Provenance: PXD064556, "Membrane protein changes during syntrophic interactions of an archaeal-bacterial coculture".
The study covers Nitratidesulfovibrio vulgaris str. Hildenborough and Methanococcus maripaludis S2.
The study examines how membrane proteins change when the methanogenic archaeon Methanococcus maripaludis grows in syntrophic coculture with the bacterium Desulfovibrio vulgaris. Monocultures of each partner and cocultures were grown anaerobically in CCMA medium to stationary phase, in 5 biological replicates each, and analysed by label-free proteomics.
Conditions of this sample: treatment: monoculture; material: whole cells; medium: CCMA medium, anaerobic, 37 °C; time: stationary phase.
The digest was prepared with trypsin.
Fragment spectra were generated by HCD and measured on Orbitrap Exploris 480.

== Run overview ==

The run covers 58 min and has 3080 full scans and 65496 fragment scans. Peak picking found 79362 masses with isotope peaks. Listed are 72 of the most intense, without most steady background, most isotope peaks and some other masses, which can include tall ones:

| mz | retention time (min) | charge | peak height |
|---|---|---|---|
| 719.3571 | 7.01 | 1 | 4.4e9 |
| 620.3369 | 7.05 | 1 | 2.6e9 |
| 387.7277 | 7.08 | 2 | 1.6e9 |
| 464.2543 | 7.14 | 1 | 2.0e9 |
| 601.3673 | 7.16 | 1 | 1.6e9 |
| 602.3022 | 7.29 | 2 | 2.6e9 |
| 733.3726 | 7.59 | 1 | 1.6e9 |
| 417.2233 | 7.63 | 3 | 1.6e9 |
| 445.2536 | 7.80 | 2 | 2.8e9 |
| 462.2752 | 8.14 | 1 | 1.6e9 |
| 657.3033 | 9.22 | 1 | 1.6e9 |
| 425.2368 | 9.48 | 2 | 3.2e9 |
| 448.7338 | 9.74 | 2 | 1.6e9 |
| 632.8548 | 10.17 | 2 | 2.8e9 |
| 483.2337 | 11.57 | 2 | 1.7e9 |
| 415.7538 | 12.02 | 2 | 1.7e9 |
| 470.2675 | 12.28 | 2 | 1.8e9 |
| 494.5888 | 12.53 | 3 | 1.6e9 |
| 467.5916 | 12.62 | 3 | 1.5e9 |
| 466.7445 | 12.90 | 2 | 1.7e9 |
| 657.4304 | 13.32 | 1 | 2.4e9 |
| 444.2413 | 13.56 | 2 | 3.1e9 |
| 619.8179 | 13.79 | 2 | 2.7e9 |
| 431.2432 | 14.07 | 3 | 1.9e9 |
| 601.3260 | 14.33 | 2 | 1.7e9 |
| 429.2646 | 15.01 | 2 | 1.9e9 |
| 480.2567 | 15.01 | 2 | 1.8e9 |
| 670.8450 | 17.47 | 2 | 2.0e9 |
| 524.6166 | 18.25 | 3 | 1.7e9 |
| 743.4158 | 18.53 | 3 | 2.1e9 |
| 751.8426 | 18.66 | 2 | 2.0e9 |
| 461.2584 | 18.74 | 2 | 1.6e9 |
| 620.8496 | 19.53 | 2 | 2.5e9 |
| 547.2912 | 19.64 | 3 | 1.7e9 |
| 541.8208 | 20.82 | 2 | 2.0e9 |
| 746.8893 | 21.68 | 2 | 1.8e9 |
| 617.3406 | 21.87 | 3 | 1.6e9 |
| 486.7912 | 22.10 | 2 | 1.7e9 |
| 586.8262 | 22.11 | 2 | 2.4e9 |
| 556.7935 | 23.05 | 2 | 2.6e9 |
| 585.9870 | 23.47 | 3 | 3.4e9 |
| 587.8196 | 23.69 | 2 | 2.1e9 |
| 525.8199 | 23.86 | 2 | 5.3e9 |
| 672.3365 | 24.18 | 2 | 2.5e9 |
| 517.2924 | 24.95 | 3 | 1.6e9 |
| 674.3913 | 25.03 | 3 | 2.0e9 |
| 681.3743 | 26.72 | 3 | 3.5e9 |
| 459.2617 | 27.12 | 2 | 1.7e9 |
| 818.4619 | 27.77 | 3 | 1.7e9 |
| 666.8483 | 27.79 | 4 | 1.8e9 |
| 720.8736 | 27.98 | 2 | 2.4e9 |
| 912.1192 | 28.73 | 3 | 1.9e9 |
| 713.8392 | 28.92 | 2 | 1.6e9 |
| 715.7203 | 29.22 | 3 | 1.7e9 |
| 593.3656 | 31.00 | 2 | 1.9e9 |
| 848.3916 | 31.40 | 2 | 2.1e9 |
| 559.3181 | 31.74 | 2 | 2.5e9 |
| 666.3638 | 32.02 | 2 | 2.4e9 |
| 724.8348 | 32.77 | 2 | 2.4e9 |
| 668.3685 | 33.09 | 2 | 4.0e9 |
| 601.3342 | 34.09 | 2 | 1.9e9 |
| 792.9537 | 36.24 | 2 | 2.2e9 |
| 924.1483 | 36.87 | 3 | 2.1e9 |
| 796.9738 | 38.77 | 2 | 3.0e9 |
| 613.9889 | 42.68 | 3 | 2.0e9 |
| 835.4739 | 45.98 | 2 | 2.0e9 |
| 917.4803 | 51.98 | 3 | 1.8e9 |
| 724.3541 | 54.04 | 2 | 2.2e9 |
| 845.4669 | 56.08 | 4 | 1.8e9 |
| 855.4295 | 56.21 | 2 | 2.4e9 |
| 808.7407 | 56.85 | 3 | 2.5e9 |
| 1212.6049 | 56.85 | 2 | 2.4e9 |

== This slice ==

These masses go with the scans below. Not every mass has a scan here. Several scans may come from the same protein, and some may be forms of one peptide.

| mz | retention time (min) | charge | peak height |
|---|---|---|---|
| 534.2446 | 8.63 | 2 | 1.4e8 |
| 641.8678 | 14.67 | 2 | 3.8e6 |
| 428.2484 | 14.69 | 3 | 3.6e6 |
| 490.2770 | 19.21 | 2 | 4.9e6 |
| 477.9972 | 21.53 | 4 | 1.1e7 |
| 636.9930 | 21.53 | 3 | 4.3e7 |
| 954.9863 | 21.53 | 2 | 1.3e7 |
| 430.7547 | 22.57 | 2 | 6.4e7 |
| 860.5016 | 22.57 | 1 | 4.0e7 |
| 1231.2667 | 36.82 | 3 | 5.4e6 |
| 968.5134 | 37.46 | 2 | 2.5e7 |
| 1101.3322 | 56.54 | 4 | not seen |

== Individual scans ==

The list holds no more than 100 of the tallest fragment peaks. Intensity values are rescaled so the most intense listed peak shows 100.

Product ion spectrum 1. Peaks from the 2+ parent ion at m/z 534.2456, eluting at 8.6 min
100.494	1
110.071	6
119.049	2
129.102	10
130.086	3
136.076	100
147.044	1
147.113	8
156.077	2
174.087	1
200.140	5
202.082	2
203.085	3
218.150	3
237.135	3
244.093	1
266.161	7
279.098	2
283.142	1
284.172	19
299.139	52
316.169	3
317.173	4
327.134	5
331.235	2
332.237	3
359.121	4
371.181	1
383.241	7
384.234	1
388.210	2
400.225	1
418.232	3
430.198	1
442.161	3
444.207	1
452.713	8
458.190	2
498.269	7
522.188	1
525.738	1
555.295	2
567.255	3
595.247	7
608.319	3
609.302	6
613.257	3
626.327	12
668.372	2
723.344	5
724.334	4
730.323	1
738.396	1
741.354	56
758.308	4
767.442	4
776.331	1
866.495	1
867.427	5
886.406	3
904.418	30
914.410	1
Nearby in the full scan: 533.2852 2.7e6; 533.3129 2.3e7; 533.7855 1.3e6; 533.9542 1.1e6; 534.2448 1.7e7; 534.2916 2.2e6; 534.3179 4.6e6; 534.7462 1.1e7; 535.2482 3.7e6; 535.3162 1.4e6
Possible peptides:
* YYDQDVHK [99%]
Source protein: Polyamine aminopropyltransferase (speE, Q6LWX0)
Marked peaks:
| m/z | ion |
|---|---|
| 147.11 | y1 |
| 284.17 | y2 |
| 383.24 | y3 |
| 498.27 | y4 |
| 626.33 | y5 |
| 741.35 | y6 |
| 371.18 | y6 2+ |
| 904.42 | y7 |
| 452.71 | y7 2+ |
| 327.13 | b2 |
| 442.16 | b3 |
| 129.10 | y1-H2O |
| 130.09 | y1-NH3 |
| 266.16 | y2-H2O |
| 608.32 | y5-H2O |
| 609.30 | y5-NH3 |
| 723.34 | y6-H2O |
| 724.33 | y6-NH3 |
| 886.41 | y7-H2O |
| 299.14 | a2 |
| 237.14 | internal VH |
| 244.09 | internal DQ |
| 279.10 | internal YD |
| 359.12 | internal DQD |
| 458.19 | internal DQDV |
| 522.19 | internal YDQD |
| 110.07 | immonium H |
| 136.08 | immonium Y |

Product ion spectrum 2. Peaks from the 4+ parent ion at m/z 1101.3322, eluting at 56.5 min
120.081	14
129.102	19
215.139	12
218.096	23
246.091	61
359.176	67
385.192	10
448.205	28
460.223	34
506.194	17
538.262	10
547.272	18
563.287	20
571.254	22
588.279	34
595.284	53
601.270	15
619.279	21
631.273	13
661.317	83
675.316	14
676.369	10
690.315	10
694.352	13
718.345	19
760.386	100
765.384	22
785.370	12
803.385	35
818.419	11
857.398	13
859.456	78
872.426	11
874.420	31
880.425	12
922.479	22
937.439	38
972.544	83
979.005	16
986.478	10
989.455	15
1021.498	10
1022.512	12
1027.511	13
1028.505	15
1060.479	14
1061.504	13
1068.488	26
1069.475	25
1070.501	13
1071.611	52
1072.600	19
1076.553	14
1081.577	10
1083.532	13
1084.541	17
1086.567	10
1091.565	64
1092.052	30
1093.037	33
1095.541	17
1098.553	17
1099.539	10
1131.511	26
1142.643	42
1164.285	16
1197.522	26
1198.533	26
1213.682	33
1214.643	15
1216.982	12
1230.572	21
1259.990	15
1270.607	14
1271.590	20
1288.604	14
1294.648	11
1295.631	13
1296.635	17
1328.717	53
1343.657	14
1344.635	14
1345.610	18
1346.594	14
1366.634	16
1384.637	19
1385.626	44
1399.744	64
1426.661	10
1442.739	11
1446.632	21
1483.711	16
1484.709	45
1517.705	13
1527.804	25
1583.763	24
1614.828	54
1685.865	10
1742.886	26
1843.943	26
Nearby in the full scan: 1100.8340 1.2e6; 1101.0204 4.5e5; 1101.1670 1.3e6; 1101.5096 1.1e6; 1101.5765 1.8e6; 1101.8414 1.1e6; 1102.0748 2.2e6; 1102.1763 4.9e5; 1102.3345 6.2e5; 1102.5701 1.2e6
Possible peptides: no peptide assigned
Some peaks fit a peptide that may have been co-isolated: NMITGASQADAAVLVVNVDDAK, 2+, precursor 1101.56. Ions: b2 246.09, b3 359.18, y4 448.21, b4 460.22, y5 547.27, b6 588.28, y6 661.32, b7 675.32, y7 760.39, y8 859.46, b11 1060.48, y10 1071.61, b12 1131.51, y11 1142.64, y12 1213.68, b13 1230.57, b14 1343.66, y14 1399.74, b15 1442.74, y15 1527.80, y16 1614.83, y17 1685.87, y18 1742.89, y19 1843.94

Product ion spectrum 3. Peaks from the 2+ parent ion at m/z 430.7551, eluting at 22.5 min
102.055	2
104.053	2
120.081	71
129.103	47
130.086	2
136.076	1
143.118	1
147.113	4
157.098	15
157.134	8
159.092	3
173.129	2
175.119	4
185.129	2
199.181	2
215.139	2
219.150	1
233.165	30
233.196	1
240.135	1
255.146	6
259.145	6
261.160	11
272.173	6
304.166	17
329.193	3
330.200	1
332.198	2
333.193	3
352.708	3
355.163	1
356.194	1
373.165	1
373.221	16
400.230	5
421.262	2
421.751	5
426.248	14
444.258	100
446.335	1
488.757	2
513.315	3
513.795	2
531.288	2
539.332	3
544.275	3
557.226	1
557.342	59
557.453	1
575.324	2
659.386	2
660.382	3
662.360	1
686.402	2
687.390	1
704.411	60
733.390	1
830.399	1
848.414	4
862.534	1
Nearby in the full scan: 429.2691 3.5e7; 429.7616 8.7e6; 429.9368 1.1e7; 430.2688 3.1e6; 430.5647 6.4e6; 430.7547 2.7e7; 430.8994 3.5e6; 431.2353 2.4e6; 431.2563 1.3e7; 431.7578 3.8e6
Possible peptides:
* GVFLATPR [99%]
Source protein: Polyamine aminopropyltransferase (speE, Q6LWX0)
Marked peaks:
| m/z | ion |
|---|---|
| 175.12 | y1 |
| 272.17 | y2 |
| 373.22 | y3 |
| 444.26 | y4 |
| 557.34 | y5 |
| 704.41 | y6 |
| 352.71 | y6 2+ |
| 157.10 | b2 |
| 304.17 | b3 |
| 255.15 | y2-NH3 |
| 356.19 | y3-NH3 |
| 426.25 | y4-H2O |
| 539.33 | y5-H2O |
| 686.40 | y6-H2O |
| 687.39 | y6-NH3 |
| 129.10 | a2 |
| 421.75 | precursor-H2O 2+ |
| 157.13 | internal LA-CO |
| 185.13 | internal LA |
| 233.17 | internal FL-CO |
| 261.16 | internal FL |
| 332.20 | internal FLA |
| 120.08 | immonium F |

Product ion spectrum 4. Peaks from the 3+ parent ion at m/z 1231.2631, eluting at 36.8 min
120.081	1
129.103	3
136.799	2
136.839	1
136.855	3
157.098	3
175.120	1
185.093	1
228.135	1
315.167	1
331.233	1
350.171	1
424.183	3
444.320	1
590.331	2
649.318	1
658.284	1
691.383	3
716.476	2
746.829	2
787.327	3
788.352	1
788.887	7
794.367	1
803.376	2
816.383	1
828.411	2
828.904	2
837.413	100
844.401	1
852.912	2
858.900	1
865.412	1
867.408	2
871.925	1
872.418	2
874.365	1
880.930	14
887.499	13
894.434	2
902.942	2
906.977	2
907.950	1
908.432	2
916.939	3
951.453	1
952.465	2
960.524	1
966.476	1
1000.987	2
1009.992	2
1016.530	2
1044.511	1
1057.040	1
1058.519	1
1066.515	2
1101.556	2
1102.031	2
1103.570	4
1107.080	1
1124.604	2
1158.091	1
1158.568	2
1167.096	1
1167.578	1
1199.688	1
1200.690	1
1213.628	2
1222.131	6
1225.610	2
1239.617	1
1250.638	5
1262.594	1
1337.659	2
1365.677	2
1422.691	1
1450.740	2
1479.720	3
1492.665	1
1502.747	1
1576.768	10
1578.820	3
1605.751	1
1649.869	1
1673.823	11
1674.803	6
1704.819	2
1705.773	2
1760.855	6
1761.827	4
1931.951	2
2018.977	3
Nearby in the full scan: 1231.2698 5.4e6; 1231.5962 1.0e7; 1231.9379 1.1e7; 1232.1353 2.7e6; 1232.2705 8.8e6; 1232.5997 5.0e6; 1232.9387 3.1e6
Possible peptides: no confident match
Some peaks fit a peptide that may have been co-isolated: TFTIADYAKLDFDEDSGKIALK, 2+, precursor 1231.13. Ions: y3 331.23, b3 350.17, y4 444.32, b6 649.32, b10 1124.60, y12 1337.66, y13 1450.74, y15 1649.87

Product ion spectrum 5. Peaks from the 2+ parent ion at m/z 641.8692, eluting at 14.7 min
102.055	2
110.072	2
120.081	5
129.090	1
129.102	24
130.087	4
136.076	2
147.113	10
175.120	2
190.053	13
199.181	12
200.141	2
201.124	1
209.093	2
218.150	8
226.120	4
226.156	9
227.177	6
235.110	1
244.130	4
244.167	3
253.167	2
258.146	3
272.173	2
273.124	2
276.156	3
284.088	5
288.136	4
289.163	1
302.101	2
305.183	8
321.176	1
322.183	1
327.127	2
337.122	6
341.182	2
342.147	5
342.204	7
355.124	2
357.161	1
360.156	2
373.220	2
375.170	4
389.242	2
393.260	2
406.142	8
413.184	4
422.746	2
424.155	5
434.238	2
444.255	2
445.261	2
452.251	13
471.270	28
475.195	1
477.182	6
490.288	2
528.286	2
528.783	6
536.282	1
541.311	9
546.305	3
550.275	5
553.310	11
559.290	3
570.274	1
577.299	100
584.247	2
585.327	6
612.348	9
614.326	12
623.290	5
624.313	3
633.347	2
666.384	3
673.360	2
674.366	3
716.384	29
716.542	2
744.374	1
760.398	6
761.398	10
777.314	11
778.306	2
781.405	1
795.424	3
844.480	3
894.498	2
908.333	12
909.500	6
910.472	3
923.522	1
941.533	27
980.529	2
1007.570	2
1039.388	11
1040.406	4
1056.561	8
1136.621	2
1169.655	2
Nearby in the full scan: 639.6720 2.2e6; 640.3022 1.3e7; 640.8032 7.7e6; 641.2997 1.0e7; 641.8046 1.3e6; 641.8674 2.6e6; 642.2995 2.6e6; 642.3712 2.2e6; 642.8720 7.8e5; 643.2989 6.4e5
Possible peptides:
* ILDPKPETIEK [99%]
Source protein: Endoribonuclease Nob1 (MMP0374, Q6M097)
Marked peaks:
| m/z | ion |
|---|---|
| 147.11 | y1 |
| 276.16 | y2 |
| 389.24 | y3 |
| 490.29 | y4 |
| 716.38 | y6 |
| 844.48 | y7 |
| 422.75 | y7 2+ |
| 941.53 | y8 |
| 471.27 | y8 2+ |
| 1056.56 | y9 |
| 528.78 | y9 2+ |
| 1169.66 | y10 |
| 585.33 | y10 2+ |
| 227.18 | b2 |
| 342.20 | b3 |
| 894.50 | b8 |
| 1007.57 | b9 |
| 1136.62 | b10 |
| 129.10 | y1-H2O |
| 130.09 | y1-NH3 |
| 258.15 | y2-H2O |
| 923.52 | y8-H2O |
| 199.18 | a2 |
| 341.18 | internal DPK |
| 452.25 | internal PKPE |
| 666.38 | internal PKPETI |
| 102.06 | immonium E |
Likely interfering peptide: EGDAFSQTATPR, 2+, precursor 640.30. Ions: y1 175.12, y2 272.17, b3 302.10, y3 373.22, y4 444.26, y6 673.36, y7 760.40

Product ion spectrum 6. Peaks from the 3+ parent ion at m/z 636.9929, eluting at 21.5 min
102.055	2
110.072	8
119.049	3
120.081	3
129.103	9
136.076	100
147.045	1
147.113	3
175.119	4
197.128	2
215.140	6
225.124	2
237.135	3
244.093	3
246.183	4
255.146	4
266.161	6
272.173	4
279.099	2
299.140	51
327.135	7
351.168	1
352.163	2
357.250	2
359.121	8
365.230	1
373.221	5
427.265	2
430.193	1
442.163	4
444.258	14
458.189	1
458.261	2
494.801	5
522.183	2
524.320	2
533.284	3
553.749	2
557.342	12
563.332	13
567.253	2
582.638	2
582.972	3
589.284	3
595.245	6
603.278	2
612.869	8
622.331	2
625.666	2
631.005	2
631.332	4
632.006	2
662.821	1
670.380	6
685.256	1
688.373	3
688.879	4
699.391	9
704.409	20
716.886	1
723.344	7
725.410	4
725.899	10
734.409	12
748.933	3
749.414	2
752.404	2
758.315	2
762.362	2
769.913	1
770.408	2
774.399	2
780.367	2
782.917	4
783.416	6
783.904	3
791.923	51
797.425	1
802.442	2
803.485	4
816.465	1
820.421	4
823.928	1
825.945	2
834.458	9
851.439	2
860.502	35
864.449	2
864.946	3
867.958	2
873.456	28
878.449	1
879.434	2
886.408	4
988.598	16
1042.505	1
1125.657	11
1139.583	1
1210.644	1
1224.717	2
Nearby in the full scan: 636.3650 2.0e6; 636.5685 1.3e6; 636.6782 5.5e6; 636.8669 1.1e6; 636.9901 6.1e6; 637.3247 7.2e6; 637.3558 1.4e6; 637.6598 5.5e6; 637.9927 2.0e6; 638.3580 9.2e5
Against scan 1, the neutral mass is about 841.48 Da heavier. The peaks in common include that scan's b2 and b3. Moved by the same mass, divided by the ion's charge: that scan's y1 to 988.60 (y9 here), y2 to 1125.66 (y10 here), y3 to 1224.72 (y11 here), y6 2+ to 791.92 (y14 2+ here), y7 2+ to 873.46 (y15 2+ here).
Possible peptides:
* YYDQDVHKGVFLATPR [99%]
Source protein: Polyamine aminopropyltransferase (speE, Q6LWX0)
Marked peaks:
| m/z | ion |
|---|---|
| 175.12 | y1 |
| 272.17 | y2 |
| 373.22 | y3 |
| 444.26 | y4 |
| 557.34 | y5 |
| 704.41 | y6 |
| 803.49 | y7 |
| 860.50 | y8 |
| 988.60 | y9 |
| 494.80 | y9 2+ |
| 1125.66 | y10 |
| 563.33 | y10 2+ |
| 1224.72 | y11 |
| 612.87 | y11 2+ |
| 670.38 | y12 2+ |
| 734.41 | y13 2+ |
| 791.92 | y14 2+ |
| 873.46 | y15 2+ |
| 582.64 | y15 3+ |
| 327.14 | b2 |
| 442.16 | b3 |
| 553.75 | b9 2+ |
| 255.15 | y2-NH3 |
| 725.41 | y13-H2O 2+ |
| 725.90 | y13-NH3 2+ |
| 782.92 | y14-H2O 2+ |
| 783.42 | y14-NH3 2+ |
| 864.45 | y15-H2O 2+ |
| 864.95 | y15-NH3 2+ |
| 299.14 | a2 |
| 237.14 | internal VH |
| 244.09 | internal DQ |
| 266.16 | internal HK |
| 279.10 | internal YD |
| 352.16 | internal DVH |
| 359.12 | internal DQD |
| 365.23 | internal VHK |
| 458.19 | internal DQDV |
| 522.18 | internal YDQD |
| 110.07 | immonium H |
| 120.08 | immonium F |
| 136.08 | immonium Y |
| 582.97 | y15 3+ isotope |

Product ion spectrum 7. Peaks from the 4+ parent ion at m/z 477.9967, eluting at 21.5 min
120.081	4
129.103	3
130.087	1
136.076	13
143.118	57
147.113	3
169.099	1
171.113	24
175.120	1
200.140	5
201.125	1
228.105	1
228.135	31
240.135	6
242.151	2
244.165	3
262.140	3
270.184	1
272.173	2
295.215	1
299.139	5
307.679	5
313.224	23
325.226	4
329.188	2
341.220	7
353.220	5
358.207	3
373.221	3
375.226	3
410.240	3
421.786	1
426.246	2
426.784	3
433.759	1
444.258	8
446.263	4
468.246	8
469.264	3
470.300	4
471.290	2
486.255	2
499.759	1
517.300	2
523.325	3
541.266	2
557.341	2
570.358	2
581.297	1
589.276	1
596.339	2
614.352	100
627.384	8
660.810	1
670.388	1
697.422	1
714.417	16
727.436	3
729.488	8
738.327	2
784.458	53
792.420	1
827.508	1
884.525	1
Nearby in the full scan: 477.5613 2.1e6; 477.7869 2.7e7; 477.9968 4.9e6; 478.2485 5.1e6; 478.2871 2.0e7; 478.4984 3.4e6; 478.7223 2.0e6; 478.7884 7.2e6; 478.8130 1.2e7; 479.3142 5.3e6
Same neutral mass as scan 6, at another charge and at about the same time. Recurring here: scan 6's y1, y2, y3, y4, y5 and y12 2+.
Possible peptides:
* YYDQDVHKGVFLATPR [90%]
Source protein: Polyamine aminopropyltransferase (speE, Q6LWX0)
Marked peaks:
| m/z | ion |
|---|---|
| 175.12 | y1 |
| 272.17 | y2 |
| 373.22 | y3 |
| 444.26 | y4 |
| 557.34 | y5 |
| 670.39 | y12 2+ |
| 426.25 | y4-H2O |
| 299.14 | a2 |
| 120.08 | immonium F |
| 136.08 | immonium Y |
Likely interfering peptide: AVGIPAAIDK, 2+, precursor 477.79. Ions: y1 147.11, b2 171.11, b3 228.14, y2 262.14, b4 341.22, y3 375.23, y4 446.26, y5 517.30, y6 614.35, y7 727.44, y8 784.46

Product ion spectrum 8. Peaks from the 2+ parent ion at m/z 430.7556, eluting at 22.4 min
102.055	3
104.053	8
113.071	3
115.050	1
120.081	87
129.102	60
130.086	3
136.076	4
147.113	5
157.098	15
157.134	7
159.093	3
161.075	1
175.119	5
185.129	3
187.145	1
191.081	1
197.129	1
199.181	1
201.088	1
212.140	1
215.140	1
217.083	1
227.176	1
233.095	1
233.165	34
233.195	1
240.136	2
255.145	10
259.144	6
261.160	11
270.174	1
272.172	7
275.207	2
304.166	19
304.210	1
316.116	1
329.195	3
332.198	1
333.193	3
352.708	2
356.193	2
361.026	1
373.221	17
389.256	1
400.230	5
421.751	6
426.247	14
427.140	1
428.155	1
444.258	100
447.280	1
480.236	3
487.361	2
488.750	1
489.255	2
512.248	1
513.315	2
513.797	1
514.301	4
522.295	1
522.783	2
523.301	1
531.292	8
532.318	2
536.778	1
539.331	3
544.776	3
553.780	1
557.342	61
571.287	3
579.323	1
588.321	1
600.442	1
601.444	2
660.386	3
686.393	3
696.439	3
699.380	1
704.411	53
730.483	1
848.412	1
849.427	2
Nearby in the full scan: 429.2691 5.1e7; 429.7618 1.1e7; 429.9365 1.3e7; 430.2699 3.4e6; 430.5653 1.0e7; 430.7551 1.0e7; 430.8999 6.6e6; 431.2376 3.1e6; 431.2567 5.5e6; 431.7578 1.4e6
The same precursor as scan 3 and at about the same time. The peaks in common include scan 3's b3, y1, y2, y3, y4, y5, y6 and y6 2+.
Possible peptides:
* GVFLATPR [99%]
Source protein: Polyamine aminopropyltransferase (speE, Q6LWX0)
Marked peaks:
| m/z | ion |
|---|---|
| 175.12 | y1 |
| 272.17 | y2 |
| 373.22 | y3 |
| 444.26 | y4 |
| 557.34 | y5 |
| 704.41 | y6 |
| 352.71 | y6 2+ |
| 157.10 | b2 |
| 304.17 | b3 |
| 686.39 | b7 |
| 255.15 | y2-NH3 |
| 356.19 | y3-NH3 |
| 426.25 | y4-H2O |
| 539.33 | y5-H2O |
| 129.10 | a2 |
| 421.75 | precursor-H2O 2+ |
| 157.13 | internal LA-CO |
| 185.13 | internal LA |
| 233.17 | internal FL-CO |
| 261.16 | internal FL |
| 332.20 | internal FLA |
| 120.08 | immonium F |

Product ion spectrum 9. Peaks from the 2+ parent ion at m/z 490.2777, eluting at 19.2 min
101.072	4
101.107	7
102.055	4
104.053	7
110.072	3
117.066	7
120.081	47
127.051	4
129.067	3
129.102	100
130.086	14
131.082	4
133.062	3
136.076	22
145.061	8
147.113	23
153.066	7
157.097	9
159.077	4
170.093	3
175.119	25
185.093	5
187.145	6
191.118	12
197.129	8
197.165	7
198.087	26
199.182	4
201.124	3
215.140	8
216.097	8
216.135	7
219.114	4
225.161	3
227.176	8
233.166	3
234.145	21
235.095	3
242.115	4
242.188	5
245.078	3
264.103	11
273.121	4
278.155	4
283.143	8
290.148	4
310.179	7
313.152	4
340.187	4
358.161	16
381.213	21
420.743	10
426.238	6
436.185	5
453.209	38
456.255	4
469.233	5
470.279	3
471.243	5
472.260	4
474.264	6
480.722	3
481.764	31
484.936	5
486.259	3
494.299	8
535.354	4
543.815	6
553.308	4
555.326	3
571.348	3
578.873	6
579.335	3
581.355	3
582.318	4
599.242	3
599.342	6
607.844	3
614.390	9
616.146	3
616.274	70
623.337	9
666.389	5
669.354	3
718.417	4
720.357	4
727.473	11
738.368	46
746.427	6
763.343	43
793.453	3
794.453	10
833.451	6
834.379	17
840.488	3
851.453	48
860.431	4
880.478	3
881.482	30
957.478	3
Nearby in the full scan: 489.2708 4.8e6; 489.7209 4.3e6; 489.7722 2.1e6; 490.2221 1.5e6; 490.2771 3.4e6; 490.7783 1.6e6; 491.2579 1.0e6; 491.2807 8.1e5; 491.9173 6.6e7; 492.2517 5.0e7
Possible peptides:
* KLDEIFSK [99%]
Source protein: 2-hydroxyglutaryl-CoA dehydratase (Component D) related protein (MMP0836, Q6LYZ3)
Marked peaks:
| m/z | ion |
|---|---|
| 147.11 | y1 |
| 234.15 | y2 |
| 381.21 | y3 |
| 494.30 | y4 |
| 623.34 | y5 |
| 738.37 | y6 |
| 851.45 | y7 |
| 242.19 | b2 |
| 486.26 | b4 |
| 599.34 | b5 |
| 833.45 | b7 |
| 129.10 | y1-H2O |
| 130.09 | y1-NH3 |
| 216.14 | y2-H2O |
| 720.36 | y6-H2O |
| 225.16 | b2-NH3 |
| 340.19 | b3-NH3 |
| 469.23 | b4-NH3 |
| 582.32 | b5-NH3 |
| 101.11 | a1 |
| 571.35 | a5 |
| 481.76 | precursor-NH3 2+ |
| 358.16 | internal LDE |
| 471.24 | internal LDEI |
| 102.06 | immonium E |
| 120.08 | immonium F |
Likely interfering peptide: GSAFYYDR, 2+, precursor 489.72. Ions: b2 145.06, y1 175.12, b3 216.10, y2 290.15, y3 453.21, y4 616.27, y5 763.34, y6 834.38

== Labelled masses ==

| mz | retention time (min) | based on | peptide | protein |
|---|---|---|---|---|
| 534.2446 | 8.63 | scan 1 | YYDQDVHK | speE |
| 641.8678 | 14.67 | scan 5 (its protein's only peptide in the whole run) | ILDPKPETIEK | Endoribonuclease Nob1 (Q6M097) (rests on one peptide) |
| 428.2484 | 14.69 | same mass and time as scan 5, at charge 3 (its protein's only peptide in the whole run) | ILDPKPETIEK | Endoribonuclease Nob1 (Q6M097) (rests on one peptide) |
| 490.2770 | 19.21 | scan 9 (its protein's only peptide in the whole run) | KLDEIFSK | 2-hydroxyglutaryl-CoA dehydratase (Component D) related protein (Q6LYZ3) (rests on one peptide) |
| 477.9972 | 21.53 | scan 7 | YYDQDVHKGVFLATPR | speE |
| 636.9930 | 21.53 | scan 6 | YYDQDVHKGVFLATPR | speE |
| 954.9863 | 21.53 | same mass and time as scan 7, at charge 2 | YYDQDVHKGVFLATPR | speE |
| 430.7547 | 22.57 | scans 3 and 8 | GVFLATPR | speE |
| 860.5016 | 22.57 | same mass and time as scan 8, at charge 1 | GVFLATPR | speE |
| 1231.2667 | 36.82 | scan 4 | unlabelled | - |
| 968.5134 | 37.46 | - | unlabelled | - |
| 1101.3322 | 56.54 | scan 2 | unlabelled | - |

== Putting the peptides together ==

- Scans 1, 3, 6, 7 and 8: 3 peptides of Polyamine aminopropyltransferase (speE, Q6LWX0). These scans cover residues 261-276 of its 280 residues.